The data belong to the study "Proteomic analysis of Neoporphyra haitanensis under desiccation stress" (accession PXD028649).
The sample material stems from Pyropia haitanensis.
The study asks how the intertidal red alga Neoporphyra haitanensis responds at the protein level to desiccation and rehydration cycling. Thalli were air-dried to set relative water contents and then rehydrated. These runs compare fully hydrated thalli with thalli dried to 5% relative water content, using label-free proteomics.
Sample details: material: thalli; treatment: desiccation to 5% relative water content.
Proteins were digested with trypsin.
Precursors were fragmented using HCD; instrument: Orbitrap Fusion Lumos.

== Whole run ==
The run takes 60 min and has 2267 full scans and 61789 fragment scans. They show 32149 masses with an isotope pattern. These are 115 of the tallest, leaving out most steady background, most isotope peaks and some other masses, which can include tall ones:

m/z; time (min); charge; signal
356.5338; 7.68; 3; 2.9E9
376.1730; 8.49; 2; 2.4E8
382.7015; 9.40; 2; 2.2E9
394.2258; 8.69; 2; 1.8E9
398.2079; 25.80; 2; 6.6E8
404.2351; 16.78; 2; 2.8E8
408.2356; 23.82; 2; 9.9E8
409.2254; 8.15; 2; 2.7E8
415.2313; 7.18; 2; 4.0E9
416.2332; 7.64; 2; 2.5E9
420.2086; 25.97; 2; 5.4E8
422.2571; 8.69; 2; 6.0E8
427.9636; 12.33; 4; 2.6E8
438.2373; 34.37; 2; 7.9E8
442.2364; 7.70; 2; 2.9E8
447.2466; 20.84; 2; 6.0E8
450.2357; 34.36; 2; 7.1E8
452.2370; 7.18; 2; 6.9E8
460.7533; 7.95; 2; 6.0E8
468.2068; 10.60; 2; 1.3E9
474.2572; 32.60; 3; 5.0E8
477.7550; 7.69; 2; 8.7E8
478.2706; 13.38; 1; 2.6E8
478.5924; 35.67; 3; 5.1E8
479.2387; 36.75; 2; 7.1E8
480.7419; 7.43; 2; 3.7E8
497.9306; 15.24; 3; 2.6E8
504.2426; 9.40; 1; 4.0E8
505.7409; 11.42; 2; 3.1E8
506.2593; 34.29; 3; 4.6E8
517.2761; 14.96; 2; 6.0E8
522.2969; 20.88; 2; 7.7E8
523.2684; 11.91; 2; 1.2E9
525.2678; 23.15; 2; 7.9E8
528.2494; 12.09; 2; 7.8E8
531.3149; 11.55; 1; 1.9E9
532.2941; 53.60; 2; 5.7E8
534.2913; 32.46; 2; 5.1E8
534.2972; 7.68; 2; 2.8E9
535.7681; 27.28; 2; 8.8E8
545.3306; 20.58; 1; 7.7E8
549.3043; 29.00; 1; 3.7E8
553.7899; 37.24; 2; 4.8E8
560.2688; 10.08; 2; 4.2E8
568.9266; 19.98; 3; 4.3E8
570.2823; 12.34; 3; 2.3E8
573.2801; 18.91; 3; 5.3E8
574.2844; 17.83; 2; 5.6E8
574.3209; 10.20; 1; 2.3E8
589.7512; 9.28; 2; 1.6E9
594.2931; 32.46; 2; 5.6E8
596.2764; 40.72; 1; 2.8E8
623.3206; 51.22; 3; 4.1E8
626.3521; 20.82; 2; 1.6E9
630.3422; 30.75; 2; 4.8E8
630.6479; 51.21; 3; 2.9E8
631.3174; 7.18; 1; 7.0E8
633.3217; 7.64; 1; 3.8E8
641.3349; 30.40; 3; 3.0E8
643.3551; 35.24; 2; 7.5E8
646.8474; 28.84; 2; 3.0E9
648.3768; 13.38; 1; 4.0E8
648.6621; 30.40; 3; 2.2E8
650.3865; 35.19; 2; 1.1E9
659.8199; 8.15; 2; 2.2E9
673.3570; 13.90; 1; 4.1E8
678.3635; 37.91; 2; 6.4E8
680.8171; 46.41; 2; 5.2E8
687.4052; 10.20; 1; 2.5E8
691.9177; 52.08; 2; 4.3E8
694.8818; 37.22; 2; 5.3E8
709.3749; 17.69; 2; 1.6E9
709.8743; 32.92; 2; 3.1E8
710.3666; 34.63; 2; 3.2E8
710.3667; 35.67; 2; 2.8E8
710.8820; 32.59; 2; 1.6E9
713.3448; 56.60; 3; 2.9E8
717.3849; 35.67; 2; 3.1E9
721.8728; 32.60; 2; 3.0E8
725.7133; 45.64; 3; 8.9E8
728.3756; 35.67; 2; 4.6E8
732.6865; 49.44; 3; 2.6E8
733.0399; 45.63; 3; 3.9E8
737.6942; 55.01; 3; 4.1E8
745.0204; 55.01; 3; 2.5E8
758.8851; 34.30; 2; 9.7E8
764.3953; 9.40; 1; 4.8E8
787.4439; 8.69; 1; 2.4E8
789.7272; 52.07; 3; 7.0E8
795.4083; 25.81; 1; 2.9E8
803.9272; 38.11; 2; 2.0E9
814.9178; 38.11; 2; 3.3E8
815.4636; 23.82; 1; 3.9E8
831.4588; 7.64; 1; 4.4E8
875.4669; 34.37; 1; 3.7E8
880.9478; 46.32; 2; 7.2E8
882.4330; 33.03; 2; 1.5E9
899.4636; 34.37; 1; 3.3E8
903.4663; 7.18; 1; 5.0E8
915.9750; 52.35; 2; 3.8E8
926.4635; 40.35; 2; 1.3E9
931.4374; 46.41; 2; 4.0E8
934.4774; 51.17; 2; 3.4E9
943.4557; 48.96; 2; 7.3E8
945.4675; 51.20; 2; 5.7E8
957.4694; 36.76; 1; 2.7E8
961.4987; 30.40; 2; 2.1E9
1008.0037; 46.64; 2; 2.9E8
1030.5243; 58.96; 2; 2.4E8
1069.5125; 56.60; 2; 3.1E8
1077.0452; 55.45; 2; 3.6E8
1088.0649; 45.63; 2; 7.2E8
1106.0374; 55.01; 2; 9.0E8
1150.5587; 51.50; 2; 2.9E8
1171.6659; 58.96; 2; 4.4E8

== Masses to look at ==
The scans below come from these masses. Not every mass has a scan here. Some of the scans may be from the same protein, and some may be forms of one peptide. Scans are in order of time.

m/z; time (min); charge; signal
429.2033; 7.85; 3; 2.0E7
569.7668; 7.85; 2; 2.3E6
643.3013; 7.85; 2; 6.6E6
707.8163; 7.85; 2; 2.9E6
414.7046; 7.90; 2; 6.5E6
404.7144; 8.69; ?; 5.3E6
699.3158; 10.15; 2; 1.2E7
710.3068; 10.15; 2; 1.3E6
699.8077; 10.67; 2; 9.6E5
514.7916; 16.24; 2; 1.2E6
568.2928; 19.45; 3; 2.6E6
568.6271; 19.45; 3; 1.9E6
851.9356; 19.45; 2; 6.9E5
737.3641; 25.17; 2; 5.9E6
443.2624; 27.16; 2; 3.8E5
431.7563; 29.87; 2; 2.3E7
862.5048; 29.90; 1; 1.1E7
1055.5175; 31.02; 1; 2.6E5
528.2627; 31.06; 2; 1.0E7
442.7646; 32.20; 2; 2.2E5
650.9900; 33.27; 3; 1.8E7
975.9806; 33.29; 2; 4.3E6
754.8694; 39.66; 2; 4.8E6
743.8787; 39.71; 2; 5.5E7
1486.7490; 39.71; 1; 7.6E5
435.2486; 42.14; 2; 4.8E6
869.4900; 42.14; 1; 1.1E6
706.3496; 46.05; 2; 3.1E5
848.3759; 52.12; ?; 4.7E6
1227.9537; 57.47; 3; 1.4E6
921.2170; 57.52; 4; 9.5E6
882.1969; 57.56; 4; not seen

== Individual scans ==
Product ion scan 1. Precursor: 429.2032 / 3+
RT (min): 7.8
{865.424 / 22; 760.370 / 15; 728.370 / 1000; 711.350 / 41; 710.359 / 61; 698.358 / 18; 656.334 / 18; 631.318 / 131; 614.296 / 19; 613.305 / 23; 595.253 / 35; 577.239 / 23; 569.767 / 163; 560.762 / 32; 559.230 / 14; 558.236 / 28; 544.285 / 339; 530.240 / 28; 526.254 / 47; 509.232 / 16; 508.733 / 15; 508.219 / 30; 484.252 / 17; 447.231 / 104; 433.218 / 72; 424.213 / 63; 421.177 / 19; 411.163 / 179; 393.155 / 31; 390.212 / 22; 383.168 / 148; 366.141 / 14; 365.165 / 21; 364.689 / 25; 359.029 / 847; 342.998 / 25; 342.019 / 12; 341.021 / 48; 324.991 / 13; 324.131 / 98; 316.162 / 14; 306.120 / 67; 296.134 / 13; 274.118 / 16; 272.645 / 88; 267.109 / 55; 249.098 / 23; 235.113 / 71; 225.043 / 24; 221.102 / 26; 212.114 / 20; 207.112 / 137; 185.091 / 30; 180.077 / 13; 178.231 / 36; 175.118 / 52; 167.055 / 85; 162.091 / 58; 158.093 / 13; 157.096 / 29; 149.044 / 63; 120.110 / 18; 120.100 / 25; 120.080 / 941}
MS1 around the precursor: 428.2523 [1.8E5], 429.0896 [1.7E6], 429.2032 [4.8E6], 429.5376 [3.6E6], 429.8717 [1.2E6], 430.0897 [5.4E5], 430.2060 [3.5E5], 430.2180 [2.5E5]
Fragment assignments: 175.118 is y1 +R; 390.212 is y4 +GSA; 447.231 is y5 +G; 544.285 is y6 +P; 272.645 is y6 2+; 631.318 is y7 +S; 316.162 is y7 2+; 728.370 is y8 +P; 364.689 is y8 2+; 865.424 is y9 +H; 433.218 is y9 2+; 526.254 is y11 2+ +GE; 569.767 is y12 2+ +S; 421.177 is b4; 558.236 is b5 +H; 158.093 is y1-NH3; 613.305 is y7-H2O; 614.296 is y7-NH3; 710.359 is y8-H2O; 711.350 is y8-NH3; 424.213 is y9-H2O 2+; 560.762 is y12-H2O 2+; 274.118 is b3-H2O; 207.112 is a2; 530.240 is a5; 157.096 is int(PS-CO); 185.091 is int(PS); 249.098 is int(EH-H2O); 267.109 is int(EH); 306.120 is int(GEH-H2O); 324.131 is int(GEH); 411.163 is int(SGEH); 120.080 is Imm-F
Top candidate: FSGEHPSPGGSAR, 99%

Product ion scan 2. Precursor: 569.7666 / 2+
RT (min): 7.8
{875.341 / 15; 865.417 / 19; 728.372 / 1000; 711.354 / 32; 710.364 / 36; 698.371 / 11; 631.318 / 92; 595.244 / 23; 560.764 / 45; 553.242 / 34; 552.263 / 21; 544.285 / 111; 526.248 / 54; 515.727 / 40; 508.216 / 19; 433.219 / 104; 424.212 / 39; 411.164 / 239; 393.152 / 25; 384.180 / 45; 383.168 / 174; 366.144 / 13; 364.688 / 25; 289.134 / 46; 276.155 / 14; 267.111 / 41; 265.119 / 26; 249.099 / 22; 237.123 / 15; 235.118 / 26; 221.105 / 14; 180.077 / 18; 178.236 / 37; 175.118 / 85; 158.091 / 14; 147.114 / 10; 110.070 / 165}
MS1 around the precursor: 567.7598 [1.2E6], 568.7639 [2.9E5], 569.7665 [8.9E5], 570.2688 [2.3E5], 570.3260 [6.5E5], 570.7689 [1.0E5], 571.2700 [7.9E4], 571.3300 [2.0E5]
Relative to scan 1, the neutral mass is about 147.07 Da lighter. The two peak together, so the shorter may have broken off the longer in the ion source. The peaks in common include that scan's y1, y6, y7, y8, y8 2+, y9, y9 2+ and y11 2+. Shifted by that mass: scan 1's b5 to 411.164 (b4 here).
Fragment assignments: 175.118 is y1 +R; 544.285 is y6; 631.318 is y7 +S; 728.372 is y8 +P; 364.688 is y8 2+; 865.417 is y9 +H; 433.219 is y9 2+; 526.248 is y11 2+ +GE; 411.164 is b4; 508.216 is b5 +P; 595.244 is b6 +S; 158.091 is y1-NH3; 710.364 is y8-H2O; 424.212 is y9-H2O 2+; 393.152 is b4-H2O; 383.168 is a4; 560.764 is precursor-H2O 2+; 235.118 is int(HP); 249.099 is int(EH-H2O); 267.111 is int(EH); 110.070 is Imm-H
Top candidate: SGEHPSPGGSAR, 99%

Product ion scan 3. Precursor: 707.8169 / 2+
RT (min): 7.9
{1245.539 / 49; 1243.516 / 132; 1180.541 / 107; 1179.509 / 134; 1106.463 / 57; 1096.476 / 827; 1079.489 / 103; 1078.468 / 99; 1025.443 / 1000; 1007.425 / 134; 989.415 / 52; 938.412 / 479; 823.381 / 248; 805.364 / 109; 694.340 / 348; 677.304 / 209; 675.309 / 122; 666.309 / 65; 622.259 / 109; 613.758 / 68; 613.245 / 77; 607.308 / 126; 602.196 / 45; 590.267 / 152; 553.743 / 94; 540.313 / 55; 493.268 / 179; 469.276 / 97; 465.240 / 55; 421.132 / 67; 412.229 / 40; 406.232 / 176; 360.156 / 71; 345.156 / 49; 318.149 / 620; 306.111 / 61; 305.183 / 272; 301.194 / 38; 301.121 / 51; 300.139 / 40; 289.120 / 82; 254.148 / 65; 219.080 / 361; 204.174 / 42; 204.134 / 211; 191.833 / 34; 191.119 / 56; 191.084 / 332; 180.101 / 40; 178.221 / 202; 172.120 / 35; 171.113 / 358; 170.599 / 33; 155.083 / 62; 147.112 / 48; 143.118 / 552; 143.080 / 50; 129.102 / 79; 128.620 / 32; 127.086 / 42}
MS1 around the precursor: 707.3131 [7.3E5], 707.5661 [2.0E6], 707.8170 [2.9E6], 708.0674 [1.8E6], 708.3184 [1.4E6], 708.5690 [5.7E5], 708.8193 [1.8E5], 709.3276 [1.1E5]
Fragment assignments: 147.112 is y1 +K; 204.134 is y2 +G; 305.183 is y3 +T; 406.232 is y4 +T; 493.268 is y5 +S; 607.308 is y6 +N; 694.340 is y7 +S; 823.381 is y8 +E; 938.412 is y9 +D; 1025.443 is y10 +S; 1096.476 is y11 +A; 1243.516 is y12 +M[+15.9949]; 622.259 is y12 2+; 171.113 is b2 +GI; 318.149 is b3 +M[+15.9949]; 129.102 is y1-H2O; 590.267 is y6-NH3; 677.304 is y7-NH3; 805.364 is y8-H2O; 1007.425 is y10-H2O; 1078.468 is y11-H2O; 1179.509 is y12-CH4SO; 613.245 is y12-H2O 2+; 613.758 is y12-NH3 2+; 254.148 is b3-CH4SO; 300.139 is b3-H2O; 143.118 is a2; 191.084 is int(M[+15.9949]A-CO); 219.080 is int(M[+15.9949]A); 306.111 is int(M[+15.9949]AS)
Top candidate: GIM[+15.9949]ASDESNSTTGK as its M+1 isotope, 99%

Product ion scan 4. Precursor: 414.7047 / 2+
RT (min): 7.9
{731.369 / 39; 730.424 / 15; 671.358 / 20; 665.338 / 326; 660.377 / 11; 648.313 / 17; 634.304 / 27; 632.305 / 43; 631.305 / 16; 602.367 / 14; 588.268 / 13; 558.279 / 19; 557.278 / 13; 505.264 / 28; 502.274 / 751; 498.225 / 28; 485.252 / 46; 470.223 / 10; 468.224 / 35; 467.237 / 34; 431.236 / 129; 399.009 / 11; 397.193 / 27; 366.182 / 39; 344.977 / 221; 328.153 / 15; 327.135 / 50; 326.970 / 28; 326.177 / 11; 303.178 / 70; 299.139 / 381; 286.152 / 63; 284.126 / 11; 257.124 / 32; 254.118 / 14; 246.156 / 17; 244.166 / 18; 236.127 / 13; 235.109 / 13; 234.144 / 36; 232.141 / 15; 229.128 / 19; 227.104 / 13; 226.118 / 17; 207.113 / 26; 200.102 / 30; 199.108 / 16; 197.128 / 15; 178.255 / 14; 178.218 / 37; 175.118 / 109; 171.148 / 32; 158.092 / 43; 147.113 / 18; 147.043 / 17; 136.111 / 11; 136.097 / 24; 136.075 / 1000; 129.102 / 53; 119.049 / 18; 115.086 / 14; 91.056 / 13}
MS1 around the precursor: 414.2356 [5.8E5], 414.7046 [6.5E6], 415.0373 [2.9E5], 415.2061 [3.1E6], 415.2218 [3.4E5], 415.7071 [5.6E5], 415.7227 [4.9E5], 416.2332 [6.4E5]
Fragment assignments: 175.118 is y1 +R; 246.156 is y2 +A; 303.178 is y3 +G; 431.236 is y4 +Q; 502.274 is y5 +A; 665.338 is y6 +Y; 327.135 is b2 +YY; 158.092 is y1-NH3; 229.128 is y2-NH3; 286.152 is y3-NH3; 485.252 is y5-NH3; 648.313 is y6-NH3; 299.139 is a2; 200.102 is int(AQ); 207.113 is int(YA-CO); 235.109 is int(YA); 257.124 is int(AQG); 136.075 is Imm-Y
Top candidate: YYAQGAR, 99%

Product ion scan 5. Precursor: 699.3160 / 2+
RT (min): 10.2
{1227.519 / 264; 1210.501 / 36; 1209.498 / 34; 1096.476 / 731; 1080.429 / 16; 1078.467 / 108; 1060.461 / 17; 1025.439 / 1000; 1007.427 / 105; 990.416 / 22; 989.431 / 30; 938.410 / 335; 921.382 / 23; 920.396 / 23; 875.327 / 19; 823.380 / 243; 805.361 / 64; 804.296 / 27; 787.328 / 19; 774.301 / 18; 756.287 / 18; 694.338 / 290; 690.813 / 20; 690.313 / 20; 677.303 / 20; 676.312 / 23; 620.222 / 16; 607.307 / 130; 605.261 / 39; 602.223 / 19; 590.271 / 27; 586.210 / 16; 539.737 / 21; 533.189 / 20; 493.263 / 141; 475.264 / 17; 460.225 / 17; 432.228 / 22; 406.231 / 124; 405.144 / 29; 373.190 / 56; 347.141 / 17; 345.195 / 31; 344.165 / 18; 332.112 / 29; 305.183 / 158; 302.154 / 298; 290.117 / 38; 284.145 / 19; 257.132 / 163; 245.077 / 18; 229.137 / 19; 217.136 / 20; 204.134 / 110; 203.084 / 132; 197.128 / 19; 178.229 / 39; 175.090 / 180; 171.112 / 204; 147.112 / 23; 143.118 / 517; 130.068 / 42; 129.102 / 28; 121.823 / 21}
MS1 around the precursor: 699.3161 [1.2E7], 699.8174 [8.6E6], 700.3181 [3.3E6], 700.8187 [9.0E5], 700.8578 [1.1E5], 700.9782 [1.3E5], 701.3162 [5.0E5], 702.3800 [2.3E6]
Fragment assignments: 147.112 is y1 +K; 204.134 is y2 +G; 305.183 is y3 +T; 406.231 is y4 +T; 493.263 is y5 +S; 607.307 is y6 +N; 694.338 is y7 +S; 823.380 is y8 +E; 938.410 is y9 +D; 1025.439 is y10 +S; 1096.476 is y11 +A; 1227.519 is y12 +M; 171.112 is b2 +GI; 302.154 is b3 +M; 373.190 is b4 +A; 460.225 is b5 +S; 129.102 is y1-H2O; 920.396 is y9-H2O; 921.382 is y9-NH3; 1007.427 is y10-H2O; 1078.467 is y11-H2O; 539.737 is y11-H2O 2+; 1209.498 is y12-H2O; 1210.501 is y12-NH3; 605.261 is y12-H2O 2+; 284.145 is b3-H2O; 143.118 is a2; 345.195 is a4; 432.228 is a5; 690.313 is precursor-H2O 2+; 175.090 is int(MA-CO); 203.084 is int(MA); 245.077 is int(DE); 290.117 is int(MAS); 332.112 is int(SDE); 405.144 is int(MASD); 690.813 is precursor-H2O 2+ isotope
Top candidate: GIMASDESNSTTGK, 99%

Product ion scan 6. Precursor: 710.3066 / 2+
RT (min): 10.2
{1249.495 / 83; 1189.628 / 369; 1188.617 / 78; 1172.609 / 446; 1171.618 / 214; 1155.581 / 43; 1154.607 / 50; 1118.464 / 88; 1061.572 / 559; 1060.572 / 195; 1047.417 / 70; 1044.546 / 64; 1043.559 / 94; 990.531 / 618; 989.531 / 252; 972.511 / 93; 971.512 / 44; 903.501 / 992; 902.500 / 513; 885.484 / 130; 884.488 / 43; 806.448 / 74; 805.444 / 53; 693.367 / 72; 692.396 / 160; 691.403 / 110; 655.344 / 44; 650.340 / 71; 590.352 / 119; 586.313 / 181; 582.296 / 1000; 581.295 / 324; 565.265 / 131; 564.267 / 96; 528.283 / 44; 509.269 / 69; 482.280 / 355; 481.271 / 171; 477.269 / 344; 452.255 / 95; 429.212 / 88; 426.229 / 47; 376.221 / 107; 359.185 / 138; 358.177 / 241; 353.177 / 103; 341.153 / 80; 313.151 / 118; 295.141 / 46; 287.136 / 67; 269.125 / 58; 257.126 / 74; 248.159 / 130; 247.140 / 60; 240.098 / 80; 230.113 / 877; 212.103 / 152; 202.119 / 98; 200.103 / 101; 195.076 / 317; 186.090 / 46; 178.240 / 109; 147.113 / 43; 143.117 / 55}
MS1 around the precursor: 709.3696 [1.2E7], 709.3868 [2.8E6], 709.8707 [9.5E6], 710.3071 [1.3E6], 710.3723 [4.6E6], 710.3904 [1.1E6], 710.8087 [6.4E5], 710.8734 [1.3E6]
Fragment assignments: 147.113 is y1 +K; 1047.417 is y10; 1118.464 is y11 +A; 1249.495 is y12 +M; 143.117 is a2
Top candidate: GIMASDESNSTTGK, carrying a sodium ion in place of a proton (+21.982 Da) at an undetermined site, 40%

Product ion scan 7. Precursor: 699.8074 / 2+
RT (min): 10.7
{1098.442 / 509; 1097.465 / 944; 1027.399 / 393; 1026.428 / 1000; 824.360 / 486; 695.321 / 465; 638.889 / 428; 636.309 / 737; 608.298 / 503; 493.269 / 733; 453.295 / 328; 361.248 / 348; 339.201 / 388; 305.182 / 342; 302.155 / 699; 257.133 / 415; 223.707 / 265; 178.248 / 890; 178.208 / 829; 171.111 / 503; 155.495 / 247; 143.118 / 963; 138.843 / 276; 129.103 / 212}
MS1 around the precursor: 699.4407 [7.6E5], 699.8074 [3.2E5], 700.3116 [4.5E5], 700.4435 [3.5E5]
Compared with scan 5, the neutral mass is about 0.98 Da heavier. Shared peaks include scan 5's b2, b3, y3 and y5. Shifted by that mass: scan 5's y6 to 608.298, y7 to 695.321, y8 to 824.360, y10 to 1026.428, y11 to 1097.465.
Fragment assignments: 305.182 is y3 +TGK; 493.269 is y5 +ST; 608.298 is y6 +N[+0.9840]; 695.321 is y7 +S; 824.360 is y8 +E; 1026.428 is y10 +SD; 1097.465 is y11 +A; 171.111 is b2 +GI; 302.155 is b3 +M; 129.103 is y1-H2O; 143.118 is a2
Top candidate: GIMASDESN[+0.9840]STTGK, 98%

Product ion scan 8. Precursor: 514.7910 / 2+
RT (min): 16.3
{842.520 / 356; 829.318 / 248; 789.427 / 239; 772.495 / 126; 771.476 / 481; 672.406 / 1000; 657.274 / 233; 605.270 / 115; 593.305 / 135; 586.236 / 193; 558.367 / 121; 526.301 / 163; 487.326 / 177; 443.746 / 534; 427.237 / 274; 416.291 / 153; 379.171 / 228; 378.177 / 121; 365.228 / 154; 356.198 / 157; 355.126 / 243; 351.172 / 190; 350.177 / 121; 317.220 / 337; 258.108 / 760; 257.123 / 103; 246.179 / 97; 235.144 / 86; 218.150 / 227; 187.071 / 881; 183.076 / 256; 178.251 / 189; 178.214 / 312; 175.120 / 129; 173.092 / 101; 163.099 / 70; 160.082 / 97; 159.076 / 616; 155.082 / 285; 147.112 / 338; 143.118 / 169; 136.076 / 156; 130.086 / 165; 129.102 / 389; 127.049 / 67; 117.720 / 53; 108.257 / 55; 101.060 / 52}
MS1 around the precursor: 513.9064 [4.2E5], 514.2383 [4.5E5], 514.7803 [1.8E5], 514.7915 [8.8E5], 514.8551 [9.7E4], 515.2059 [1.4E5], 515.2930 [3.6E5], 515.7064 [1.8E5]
Fragment assignments: 147.112 is y1 +K; 246.179 is y2 +V; 317.220 is y3 +A; 416.291 is y4 +V; 487.326 is y5 +A; 558.367 is y6 +A; 672.406 is y7 +N; 771.476 is y8 +V; 842.520 is y9 +A; 187.071 is b2 +DA; 258.108 is b3 +A; 129.102 is y1-H2O; 130.086 is y1-NH3; 159.076 is a2; 160.082 is a2 isotope
Top candidate: DAAVNAAVAVK, 99%

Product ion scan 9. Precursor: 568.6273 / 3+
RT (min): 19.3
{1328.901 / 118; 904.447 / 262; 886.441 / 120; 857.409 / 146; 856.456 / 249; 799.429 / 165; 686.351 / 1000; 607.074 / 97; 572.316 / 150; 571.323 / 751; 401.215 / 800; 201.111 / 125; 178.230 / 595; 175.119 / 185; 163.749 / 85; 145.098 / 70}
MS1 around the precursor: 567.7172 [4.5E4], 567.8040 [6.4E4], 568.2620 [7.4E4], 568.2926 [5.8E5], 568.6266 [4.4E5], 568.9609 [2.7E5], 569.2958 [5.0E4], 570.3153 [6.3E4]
Fragment assignments: 175.119 is y1 +R; 401.215 is y3 +PE; 201.111 is y3 2+; 571.323 is y5 +GL; 686.351 is y6 +D; 799.429 is y7 +L; 856.456 is y8 +G; 904.447 is b9; 886.441 is b9-H2O
Top candidate: TKNETATTGLDGLPER as its M+1 isotope, 90%

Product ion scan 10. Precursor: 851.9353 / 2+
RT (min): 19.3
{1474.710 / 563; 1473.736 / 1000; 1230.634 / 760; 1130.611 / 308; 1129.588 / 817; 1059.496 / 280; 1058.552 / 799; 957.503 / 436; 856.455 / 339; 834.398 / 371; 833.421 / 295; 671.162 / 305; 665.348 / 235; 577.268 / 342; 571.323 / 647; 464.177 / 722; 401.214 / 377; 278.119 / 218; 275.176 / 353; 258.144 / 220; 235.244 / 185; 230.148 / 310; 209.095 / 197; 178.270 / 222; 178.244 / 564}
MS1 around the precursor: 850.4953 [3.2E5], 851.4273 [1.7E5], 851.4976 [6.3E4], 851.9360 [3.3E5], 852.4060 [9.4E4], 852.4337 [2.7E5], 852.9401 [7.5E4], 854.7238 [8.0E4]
Fragment assignments: 401.214 is y3 +PER; 571.323 is y5 +GL; 856.455 is y8 +GLD; 957.503 is y9 +T; 1058.552 is y10 +T; 1129.588 is y11 +A; 1230.634 is y12 +T; 1473.736 is y14 +NE; 230.148 is b2 +TK
Top candidate: TKNETATTGLDGLPER, 99%

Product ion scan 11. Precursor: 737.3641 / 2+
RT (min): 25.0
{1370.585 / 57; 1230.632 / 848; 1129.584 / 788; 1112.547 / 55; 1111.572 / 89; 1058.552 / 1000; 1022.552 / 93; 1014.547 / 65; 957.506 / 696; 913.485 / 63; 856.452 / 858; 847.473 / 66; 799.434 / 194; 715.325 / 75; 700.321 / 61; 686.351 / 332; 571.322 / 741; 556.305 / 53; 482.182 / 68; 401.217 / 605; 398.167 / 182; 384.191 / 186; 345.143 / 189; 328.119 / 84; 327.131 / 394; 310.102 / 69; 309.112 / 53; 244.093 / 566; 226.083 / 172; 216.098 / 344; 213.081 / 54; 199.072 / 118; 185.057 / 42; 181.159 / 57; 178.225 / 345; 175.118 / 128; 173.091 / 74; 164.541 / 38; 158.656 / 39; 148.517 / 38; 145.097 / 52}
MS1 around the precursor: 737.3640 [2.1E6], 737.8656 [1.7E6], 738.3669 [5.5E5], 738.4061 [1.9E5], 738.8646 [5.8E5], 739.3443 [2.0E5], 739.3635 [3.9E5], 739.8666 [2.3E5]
Compared with scan 10, this peptide measures about 229.14 Da lighter. The peaks in common include scan 10's y3, y5, y8, y9, y10, y11 and y12.
Fragment assignments: 175.118 is y1 +R; 401.217 is y3 +PE; 571.322 is y5 +GL; 686.351 is y6 +D; 799.434 is y7 +L; 856.452 is y8 +G; 957.506 is y9 +T; 1058.552 is y10 +T; 1129.584 is y11 +A; 1230.632 is y12 +T; 244.093 is b2 +NE; 345.143 is b3 +T; 384.191 is y3-NH3; 1111.572 is y11-H2O; 1112.547 is y11-NH3; 226.083 is b2-H2O; 327.131 is b3-H2O; 328.119 is b3-NH3; 398.167 is b4-H2O; 216.098 is a2; 145.097 is int(TA-CO); 173.091 is int(TA)
Top candidate: NETATTGLDGLPER, 99%

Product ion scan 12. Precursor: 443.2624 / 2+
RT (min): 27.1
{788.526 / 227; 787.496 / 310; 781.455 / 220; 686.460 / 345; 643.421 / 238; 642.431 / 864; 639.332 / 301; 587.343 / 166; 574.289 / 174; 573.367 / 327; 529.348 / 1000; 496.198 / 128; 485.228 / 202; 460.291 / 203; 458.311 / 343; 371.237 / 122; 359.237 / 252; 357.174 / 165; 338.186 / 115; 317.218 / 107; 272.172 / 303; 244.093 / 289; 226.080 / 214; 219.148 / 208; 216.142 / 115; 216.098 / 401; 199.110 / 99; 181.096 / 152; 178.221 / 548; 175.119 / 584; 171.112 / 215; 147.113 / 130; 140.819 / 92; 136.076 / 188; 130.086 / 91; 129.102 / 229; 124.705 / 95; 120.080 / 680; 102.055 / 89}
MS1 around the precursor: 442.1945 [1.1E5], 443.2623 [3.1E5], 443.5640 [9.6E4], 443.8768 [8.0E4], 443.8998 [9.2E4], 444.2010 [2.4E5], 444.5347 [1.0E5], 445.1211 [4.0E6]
Fragment assignments: 175.119 is y1 +R; 359.237 is y3 +AL; 458.311 is y4 +V; 529.348 is y5 +A; 642.431 is y6 +L; 244.093 is b2 +NE; 357.174 is b3 +L; 226.080 is b2-H2O; 216.098 is a2; 102.055 is Imm-E
Top candidate: NELAVALR, 98%

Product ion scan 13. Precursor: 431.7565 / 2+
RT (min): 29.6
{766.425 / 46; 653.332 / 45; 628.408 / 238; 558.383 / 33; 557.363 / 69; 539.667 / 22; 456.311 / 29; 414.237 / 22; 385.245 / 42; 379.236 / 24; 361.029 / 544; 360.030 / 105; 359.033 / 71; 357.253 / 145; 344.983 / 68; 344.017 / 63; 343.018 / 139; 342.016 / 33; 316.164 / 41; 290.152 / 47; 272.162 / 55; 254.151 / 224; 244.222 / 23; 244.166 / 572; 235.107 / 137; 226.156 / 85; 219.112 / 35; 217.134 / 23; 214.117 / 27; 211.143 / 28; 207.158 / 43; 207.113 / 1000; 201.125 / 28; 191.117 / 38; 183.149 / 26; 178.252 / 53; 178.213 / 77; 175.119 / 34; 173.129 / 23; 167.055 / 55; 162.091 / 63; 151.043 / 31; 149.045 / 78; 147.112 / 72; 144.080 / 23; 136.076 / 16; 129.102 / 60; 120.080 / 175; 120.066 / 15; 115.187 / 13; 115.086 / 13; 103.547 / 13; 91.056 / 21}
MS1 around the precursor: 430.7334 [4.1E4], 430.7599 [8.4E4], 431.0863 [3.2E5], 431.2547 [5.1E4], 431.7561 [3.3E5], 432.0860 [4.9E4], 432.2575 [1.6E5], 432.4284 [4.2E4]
Fragment assignments: 147.112 is y1 +K; 244.166 is y2 +P; 357.253 is y3 +L; 456.311 is y4 +V; 557.363 is y5 +T; 628.408 is y6 +A; 235.107 is b2 +SF; 129.102 is y1-H2O; 226.156 is y2-H2O; 379.236 is y7-H2O 2+; 207.113 is a2; 173.129 is int(TV-CO); 183.149 is int(LP-CO); 191.117 is int(FA-CO); 201.125 is int(TV); 211.143 is int(LP); 219.112 is int(FA); 254.151 is int(ATV-H2O); 272.162 is int(ATV); 385.245 is int(ATVL); 120.080 is Imm-F
Top candidate: SFATVLPK, 99%

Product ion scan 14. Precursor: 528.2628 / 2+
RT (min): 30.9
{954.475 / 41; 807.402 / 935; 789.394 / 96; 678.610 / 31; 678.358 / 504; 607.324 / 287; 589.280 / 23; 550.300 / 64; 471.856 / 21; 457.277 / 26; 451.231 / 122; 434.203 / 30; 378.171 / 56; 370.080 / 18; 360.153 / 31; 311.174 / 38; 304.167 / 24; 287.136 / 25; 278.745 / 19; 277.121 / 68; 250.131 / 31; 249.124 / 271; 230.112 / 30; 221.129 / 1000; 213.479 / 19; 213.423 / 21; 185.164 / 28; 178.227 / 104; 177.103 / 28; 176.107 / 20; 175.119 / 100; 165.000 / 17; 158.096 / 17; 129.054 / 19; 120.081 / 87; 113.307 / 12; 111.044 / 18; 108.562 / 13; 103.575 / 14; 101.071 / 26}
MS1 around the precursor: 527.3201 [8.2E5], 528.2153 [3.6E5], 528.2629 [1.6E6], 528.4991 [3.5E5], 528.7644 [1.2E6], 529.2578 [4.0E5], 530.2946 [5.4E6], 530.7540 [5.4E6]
Fragment assignments: 175.119 is y1 +R; 451.231 is y3 +FE; 550.300 is y4 +V; 607.324 is y5 +G; 678.358 is y6 +A; 807.402 is y7 +E; 954.475 is y8 +F; 249.124 is b2 +TF; 378.171 is b3 +E; 287.136 is y2-NH3; 434.203 is y3-NH3; 789.394 is y7-H2O; 360.153 is b3-H2O; 221.129 is a2; 277.121 is int(FE); 304.167 is int(GVF); 120.081 is Imm-F
Top candidate: TFEAGVFER, 99%

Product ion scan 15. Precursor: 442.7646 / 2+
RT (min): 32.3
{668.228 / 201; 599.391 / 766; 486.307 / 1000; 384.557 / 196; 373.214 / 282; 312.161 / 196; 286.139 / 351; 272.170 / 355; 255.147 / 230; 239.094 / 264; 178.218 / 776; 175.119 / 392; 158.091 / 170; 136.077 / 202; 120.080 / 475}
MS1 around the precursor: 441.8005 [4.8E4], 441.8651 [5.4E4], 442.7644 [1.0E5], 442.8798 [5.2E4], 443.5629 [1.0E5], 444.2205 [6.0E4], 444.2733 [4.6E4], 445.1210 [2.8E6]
Fragment assignments: 175.119 is y1 +R; 272.170 is y2 +P; 373.214 is y3 +T; 486.307 is y4 +I; 599.391 is y5 +L; 286.139 is b3 +DGL; 158.091 is y1-NH3; 255.147 is y2-NH3
Top candidate: DGLLITPR, 99%

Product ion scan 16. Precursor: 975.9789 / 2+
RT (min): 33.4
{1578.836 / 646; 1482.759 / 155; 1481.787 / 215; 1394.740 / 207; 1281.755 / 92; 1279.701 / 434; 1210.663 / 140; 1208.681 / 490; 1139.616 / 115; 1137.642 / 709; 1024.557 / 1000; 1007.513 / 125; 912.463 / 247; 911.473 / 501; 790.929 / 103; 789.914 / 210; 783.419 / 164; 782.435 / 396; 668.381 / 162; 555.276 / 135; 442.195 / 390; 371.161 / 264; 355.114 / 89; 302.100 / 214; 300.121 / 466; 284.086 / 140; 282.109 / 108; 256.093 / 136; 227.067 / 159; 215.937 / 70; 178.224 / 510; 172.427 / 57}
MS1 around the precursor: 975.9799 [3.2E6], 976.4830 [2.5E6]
Fragment assignments: 668.381 is y6; 782.435 is y7 +N; 911.473 is y8 +E; 1024.557 is y9 +L; 1137.642 is y10 +I; 1208.681 is y11 +A; 1279.701 is y12 +A; 1394.740 is y13 +D; 1481.787 is y14 +S; 1578.836 is y15 +P; 789.914 is y15 2+; 302.100 is b3 +EDG; 1007.513 is y9-NH3; 227.067 is b2-H2O; 284.086 is b3-H2O; 282.109 is int(PSD-H2O); 300.121 is int(PSD); 371.161 is int(APSD); 442.195 is int(PSDAA); 555.276 is int(PSDAAI)
Top candidate: EDGAPSDAAILENTHALAR, 99%

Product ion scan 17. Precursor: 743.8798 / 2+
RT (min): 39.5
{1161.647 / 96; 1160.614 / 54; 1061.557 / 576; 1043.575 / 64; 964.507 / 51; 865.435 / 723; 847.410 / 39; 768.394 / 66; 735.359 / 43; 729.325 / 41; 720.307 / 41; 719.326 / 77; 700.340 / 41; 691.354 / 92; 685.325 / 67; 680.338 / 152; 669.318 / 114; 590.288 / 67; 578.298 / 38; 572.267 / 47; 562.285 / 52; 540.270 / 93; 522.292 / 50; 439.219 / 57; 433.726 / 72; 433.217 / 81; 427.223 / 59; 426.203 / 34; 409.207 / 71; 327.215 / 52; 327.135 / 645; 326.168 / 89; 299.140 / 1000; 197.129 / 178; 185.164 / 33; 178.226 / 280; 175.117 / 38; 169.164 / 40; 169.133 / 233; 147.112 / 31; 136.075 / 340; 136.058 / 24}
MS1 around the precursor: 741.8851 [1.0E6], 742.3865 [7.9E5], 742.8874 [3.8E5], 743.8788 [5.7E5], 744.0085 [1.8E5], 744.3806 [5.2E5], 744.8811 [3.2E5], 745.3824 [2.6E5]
Fragment assignments: 147.112 is y1 +K; 439.219 is y3 +YE; 540.270 is y4 +T; 669.318 is y5 +E; 865.435 is y7 +PV; 433.217 is y7 2+; 964.507 is y8 +V; 1061.557 is y9 +P; 1160.614 is y10 +V; 327.135 is b2 +YY; 426.203 is b3 +V; 847.410 is y7-H2O; 299.140 is a2; 735.359 is precursor-NH3 2+; 169.133 is int(VP-CO); 197.129 is int(VP); 427.223 is int(PVET); 522.292 is int(PVPVE); 590.288 is int(PVETY); 719.326 is int(PVETYE); 136.075 is Imm-Y
Top candidate: YYVPVPVETYEK, 99%

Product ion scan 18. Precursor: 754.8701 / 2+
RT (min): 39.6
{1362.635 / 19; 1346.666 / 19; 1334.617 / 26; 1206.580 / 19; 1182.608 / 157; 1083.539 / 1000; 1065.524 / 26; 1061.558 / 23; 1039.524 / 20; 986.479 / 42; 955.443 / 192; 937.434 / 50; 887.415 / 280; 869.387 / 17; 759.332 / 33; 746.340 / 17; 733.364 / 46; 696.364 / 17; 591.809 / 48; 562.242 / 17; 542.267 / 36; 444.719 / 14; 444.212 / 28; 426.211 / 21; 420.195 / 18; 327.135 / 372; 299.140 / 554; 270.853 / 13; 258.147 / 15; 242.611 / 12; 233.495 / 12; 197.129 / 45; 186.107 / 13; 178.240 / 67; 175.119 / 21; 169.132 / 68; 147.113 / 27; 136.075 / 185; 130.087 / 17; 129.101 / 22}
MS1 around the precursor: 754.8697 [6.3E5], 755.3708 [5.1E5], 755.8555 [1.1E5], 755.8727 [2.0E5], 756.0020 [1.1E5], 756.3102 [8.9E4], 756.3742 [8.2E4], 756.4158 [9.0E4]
Against scan 17, this peptide measures about 21.98 Da heavier. Recurring here: scan 17's b2 and y1. Shifted by that mass, divided by the ion's charge: that scan's y7 to 887.415, y7 2+ to 444.212, y8 to 986.479, y9 to 1083.539, y10 to 1182.608.
Fragment assignments: 147.113 is y1 +K; 887.415 is y7; 444.212 is y7 2+; 986.479 is y8 +V; 1083.539 is y9 +P; 542.267 is y9 2+; 1182.608 is y10 +V; 591.809 is y10 2+; 327.135 is b2 +YY; 1362.635 is b11; 130.087 is y1-NH3; 1065.524 is y9-H2O; 299.140 is a2; 169.132 is int(VP-CO); 197.129 is int(VP); 136.075 is Imm-Y
Top candidate: YYVPVPVETYEK with a sodium ion in place of a proton (+21.982 Da) (unlocalised), 90%

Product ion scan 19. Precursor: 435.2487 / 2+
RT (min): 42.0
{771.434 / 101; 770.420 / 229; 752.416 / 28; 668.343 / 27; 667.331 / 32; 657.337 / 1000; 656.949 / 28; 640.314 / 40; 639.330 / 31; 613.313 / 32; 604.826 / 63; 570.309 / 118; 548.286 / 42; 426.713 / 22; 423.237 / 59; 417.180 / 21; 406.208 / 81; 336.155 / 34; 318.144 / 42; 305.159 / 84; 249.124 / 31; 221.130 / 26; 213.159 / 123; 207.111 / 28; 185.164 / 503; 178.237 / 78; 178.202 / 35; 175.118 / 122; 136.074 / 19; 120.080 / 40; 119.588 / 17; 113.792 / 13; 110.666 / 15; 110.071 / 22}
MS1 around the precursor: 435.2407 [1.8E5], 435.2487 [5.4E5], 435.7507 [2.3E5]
Fragment assignments: 175.118 is y1 +R; 423.237 is y3 +TF; 570.309 is y4 +F; 657.337 is y5 +S; 770.420 is y6 +L; 213.159 is b2 +VL; 305.159 is y2-NH3; 406.208 is y3-NH3; 639.330 is y5-H2O; 640.314 is y5-NH3; 752.416 is y6-H2O; 185.164 is a2; 221.130 is int(FT-CO); 249.124 is int(FT); 318.144 is int(SFT-H2O); 336.155 is int(SFT); 120.080 is Imm-F
Top candidate: VLSFTFR, 99%

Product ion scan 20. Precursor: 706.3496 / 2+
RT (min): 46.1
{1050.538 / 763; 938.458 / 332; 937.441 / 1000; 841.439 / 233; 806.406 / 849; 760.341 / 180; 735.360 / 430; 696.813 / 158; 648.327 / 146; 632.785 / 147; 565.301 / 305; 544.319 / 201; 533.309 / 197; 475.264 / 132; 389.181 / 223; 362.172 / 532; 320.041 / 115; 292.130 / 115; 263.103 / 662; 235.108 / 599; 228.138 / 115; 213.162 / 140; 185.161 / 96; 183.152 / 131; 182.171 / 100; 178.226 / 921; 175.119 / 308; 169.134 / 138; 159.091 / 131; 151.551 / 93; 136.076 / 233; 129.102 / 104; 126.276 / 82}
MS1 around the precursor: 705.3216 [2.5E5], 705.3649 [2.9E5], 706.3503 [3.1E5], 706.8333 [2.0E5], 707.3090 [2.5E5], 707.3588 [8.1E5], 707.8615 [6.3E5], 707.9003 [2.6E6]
Fragment assignments: 175.119 is y1 +R; 533.309 is y5; 648.327 is y6 +D; 735.360 is y7 +S; 806.406 is y8 +A; 937.441 is y9 +M; 1050.538 is y10 +L; 263.103 is b2 +DF; 362.172 is b3 +V; 475.264 is b4 +L; 235.108 is a2; 213.162 is int(VL)
Top candidate: DFVLMASDVTSAR, 99%

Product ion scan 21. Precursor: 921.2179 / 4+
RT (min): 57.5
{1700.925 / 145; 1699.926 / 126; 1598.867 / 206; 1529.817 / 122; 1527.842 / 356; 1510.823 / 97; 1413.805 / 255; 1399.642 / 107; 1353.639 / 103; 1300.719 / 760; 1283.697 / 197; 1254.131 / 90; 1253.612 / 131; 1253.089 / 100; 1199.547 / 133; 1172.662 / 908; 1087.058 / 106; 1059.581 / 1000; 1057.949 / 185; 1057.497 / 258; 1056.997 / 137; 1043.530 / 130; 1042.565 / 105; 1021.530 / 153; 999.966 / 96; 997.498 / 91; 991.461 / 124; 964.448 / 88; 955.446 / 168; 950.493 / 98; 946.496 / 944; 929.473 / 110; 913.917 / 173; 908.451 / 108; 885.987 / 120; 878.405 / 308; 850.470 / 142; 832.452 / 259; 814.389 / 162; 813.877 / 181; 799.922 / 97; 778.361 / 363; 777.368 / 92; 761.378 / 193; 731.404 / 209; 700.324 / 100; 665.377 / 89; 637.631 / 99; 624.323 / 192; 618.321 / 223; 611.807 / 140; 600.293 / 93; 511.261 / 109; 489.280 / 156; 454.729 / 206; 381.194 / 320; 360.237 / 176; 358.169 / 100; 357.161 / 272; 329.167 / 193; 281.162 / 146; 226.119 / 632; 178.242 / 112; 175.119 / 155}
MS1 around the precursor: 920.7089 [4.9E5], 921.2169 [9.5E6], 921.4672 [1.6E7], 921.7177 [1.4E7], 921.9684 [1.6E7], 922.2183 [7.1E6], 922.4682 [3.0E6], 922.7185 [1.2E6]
Fragment assignments: 175.119 is y1 +R; 360.237 is y3 +GK; 489.280 is y4 +E; 618.321 is y5 +E; 731.404 is y6 +L; 832.452 is y7 +T; 946.496 is y8 +N; 1059.581 is y9 +L; 1172.662 is y10 +L; 1300.719 is y11 +Q; 1413.805 is y12 +L; 1527.842 is y13 +N; 1598.867 is y14 +A; 1699.926 is y15 +T; 850.470 is y15 2+; 885.987 is y16 2+ +A; 1043.530 is y19 2+ +DAE; 1087.058 is y20 2+ +S; 929.473 is y8-NH3; 1283.697 is y11-NH3; 1510.823 is y13-NH3; 226.119 is int(PGA); 357.161 is int(PGAM); 358.169 is int(ATAN); 665.377 is int(PGIHFL); 1700.925 is y15 isotope
Top candidate: GVPGAMPGIHFLSGGMSDAEATANLQLLNTLEEGKR, 99%

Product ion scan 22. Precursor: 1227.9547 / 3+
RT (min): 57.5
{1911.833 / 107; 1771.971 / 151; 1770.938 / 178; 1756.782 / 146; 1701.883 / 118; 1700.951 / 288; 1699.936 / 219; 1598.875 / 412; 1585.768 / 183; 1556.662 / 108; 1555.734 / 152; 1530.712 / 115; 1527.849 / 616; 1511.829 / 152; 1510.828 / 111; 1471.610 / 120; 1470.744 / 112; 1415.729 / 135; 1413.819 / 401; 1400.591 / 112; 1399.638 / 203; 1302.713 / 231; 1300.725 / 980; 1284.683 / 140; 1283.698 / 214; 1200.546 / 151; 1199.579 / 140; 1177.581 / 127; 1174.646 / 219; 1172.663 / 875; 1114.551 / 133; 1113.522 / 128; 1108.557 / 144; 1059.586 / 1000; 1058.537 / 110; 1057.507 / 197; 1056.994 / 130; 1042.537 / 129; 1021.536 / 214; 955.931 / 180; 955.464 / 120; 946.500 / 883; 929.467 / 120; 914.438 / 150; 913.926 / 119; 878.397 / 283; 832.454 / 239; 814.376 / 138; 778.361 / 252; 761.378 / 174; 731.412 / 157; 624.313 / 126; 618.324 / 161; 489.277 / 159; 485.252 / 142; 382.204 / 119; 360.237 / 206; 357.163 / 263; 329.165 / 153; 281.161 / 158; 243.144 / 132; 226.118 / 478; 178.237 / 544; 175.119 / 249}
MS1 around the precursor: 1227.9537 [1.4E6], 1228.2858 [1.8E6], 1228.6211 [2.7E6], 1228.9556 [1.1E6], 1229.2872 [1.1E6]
Same neutral mass as scan 21, at another charge and at about the same time. Shared peaks include scan 21's y8, y9, y10, y11, y12, y13, y14 and y15.
Fragment assignments: 175.119 is y1 +R; 360.237 is y3 +GK; 489.277 is y4 +E; 618.324 is y5 +E; 731.412 is y6 +L; 832.454 is y7 +T; 946.500 is y8 +N; 1059.586 is y9 +L; 1172.663 is y10 +L; 1300.725 is y11 +Q; 1413.819 is y12 +L; 1527.849 is y13 +N; 1598.875 is y14 +A; 1699.936 is y15 +T; 382.204 is b5; 929.467 is y8-NH3; 1042.537 is y9-NH3; 1283.698 is y11-NH3; 1510.828 is y13-NH3; 226.118 is int(PGA); 357.163 is int(PGAM); 485.252 is int(HFLS); 1511.829 is y13-NH3 isotope; 1700.951 is y15 isotope
Top candidate: GVPGAMPGIHFLSGGMSDAEATANLQLLNTLEEGKR, 90%

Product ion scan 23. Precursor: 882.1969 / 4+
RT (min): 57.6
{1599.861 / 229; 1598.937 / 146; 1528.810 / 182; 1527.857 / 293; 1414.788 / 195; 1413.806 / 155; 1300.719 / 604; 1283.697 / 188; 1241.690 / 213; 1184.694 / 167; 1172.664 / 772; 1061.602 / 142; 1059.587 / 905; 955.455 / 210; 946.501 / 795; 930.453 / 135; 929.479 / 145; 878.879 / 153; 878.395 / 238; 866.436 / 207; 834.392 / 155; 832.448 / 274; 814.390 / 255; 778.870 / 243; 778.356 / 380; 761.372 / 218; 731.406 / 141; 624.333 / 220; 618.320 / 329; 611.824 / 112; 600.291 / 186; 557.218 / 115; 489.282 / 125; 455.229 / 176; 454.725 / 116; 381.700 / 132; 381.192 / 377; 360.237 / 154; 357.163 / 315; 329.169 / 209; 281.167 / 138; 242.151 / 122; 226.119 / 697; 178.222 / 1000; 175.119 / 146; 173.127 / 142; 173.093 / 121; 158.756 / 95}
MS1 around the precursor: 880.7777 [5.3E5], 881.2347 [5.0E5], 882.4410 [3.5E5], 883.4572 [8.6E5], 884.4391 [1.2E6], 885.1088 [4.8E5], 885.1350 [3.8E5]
Against scan 22, the neutral mass is about 156.08 Da lighter. Recurring here: that scan's y6, y7, y8, y9, y10, y11, y12 and y13. Moved by the same mass: scan 22's b5 to 226.119 (b3 here).
Fragment assignments: 175.119 is y1 +R; 360.237 is y3 +GK; 489.282 is y4 +E; 618.320 is y5 +E; 731.406 is y6 +L; 832.448 is y7 +T; 946.501 is y8 +N; 1059.587 is y9 +L; 1172.664 is y10 +L; 1300.719 is y11 +Q; 1413.806 is y12 +L; 1527.857 is y13 +N; 226.119 is b3 +PGA; 357.163 is b4 +M; 761.372 is b8; 381.192 is b8 2+; 454.725 is b9 2+ +F; 778.356 is b16 2+; 878.395 is b18 2+ +AE; 929.479 is y8-NH3; 1283.697 is y11-NH3; 173.093 is int(AT); 242.151 is int(LQ)
Top candidate: PGAMPGIHFLSGGMSDAEATANLQLLNTLEEGKR, 99%

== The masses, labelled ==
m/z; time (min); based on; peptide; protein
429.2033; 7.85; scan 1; FSGEHPSPGGSAR; Uncharacterized protein (A0ACC3BYT9)
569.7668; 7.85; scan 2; SGEHPSPGGSAR; Uncharacterized protein (A0ACC3BYT9)
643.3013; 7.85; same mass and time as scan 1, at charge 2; FSGEHPSPGGSAR; Uncharacterized protein (A0ACC3BYT9)
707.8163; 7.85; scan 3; GIM[+15.9949]ASDESNSTTGK as its M+1 isotope; Uncharacterized protein (A0ACC3BYT9)
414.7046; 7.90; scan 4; YYAQGAR; Uncharacterized protein (A0ACC3BYT9)
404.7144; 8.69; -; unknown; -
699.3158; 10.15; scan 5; GIMASDESNSTTGK; Uncharacterized protein (A0ACC3BYT9)
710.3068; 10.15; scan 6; GIMASDESNSTTGK with a sodium ion in place of a proton (+21.982 Da); the site is not settled (only a guess); Uncharacterized protein (A0ACC3BYT9), if the peptide is right
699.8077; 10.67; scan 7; GIMASDESN[+0.9840]STTGK; Uncharacterized protein (A0ACC3BYT9)
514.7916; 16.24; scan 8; DAAVNAAVAVK; Uncharacterized protein (A0ACC3BUN5)
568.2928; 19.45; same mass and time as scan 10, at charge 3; TKNETATTGLDGLPER; Uncharacterized protein (A0ACC3BYT9)
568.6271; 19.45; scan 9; TKNETATTGLDGLPER as its M+1 isotope; Uncharacterized protein (A0ACC3BYT9)
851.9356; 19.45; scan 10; TKNETATTGLDGLPER; Uncharacterized protein (A0ACC3BYT9)
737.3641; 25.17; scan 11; NETATTGLDGLPER; Uncharacterized protein (A0ACC3BYT9)
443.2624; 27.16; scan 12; NELAVALR; Uncharacterized protein (A0ACC3BJ17)
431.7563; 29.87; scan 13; SFATVLPK; Uncharacterized protein (A0ACC3BI90)
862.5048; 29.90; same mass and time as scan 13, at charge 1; SFATVLPK; Uncharacterized protein (A0ACC3BI90)
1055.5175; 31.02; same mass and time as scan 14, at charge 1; TFEAGVFER; Uncharacterized protein (A0ACC3BYT9)
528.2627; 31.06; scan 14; TFEAGVFER; Uncharacterized protein (A0ACC3BYT9)
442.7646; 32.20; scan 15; DGLLITPR; argB
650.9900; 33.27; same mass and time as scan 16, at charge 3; EDGAPSDAAILENTHALAR; Uncharacterized protein (A0ACC3BYT9)
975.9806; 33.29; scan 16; EDGAPSDAAILENTHALAR; Uncharacterized protein (A0ACC3BYT9)
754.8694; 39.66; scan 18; YYVPVPVETYEK with a sodium ion in place of a proton (+21.982 Da) (unlocalised); Uncharacterized protein (A0ACC3BI90)
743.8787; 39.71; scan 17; YYVPVPVETYEK; Uncharacterized protein (A0ACC3BI90)
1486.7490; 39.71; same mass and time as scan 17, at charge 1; YYVPVPVETYEK; Uncharacterized protein (A0ACC3BI90)
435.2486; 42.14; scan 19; VLSFTFR; Uncharacterized protein (A0ACC3BYT9)
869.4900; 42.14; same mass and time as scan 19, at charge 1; VLSFTFR; Uncharacterized protein (A0ACC3BYT9)
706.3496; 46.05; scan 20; DFVLMASDVTSAR; Uncharacterized protein (A0ACC3BJ17)
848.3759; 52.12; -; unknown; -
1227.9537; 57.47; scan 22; GVPGAMPGIHFLSGGMSDAEATANLQLLNTLEEGKR; Uncharacterized protein (A0ACC3BYT9)
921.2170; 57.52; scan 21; GVPGAMPGIHFLSGGMSDAEATANLQLLNTLEEGKR; Uncharacterized protein (A0ACC3BYT9)
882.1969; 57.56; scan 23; PGAMPGIHFLSGGMSDAEATANLQLLNTLEEGKR; Uncharacterized protein (A0ACC3BYT9)

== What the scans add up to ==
- Scans 1, 2, 3, 4, 5, 7, 9, 10, 11, 14, 16, 19, 21, 22 and 23: 11 peptides of Uncharacterized protein (I4F81_005438, A0ACC3BYT9, Pyropia yezoensis). These scans cover residues 50-58, 79-92, 168-183, 187-193, 206-224, 260-266, 311-346 and 396-408 of its 416 residues. Scan 6 may belong here too.
- Scans 12 and 20: 2 peptides of Uncharacterized protein (I4F81_000532, A0ACC3BJ17, Pyropia yezoensis). These scans cover residues 11-23 and 86-93 of its 213 residues.
- Scans 13, 17 and 18: 2 peptides of Uncharacterized protein (I4F81_000088, A0ACC3BI90, Pyropia yezoensis). These scans cover residues 161-172 and 174-181 of its 294 residues.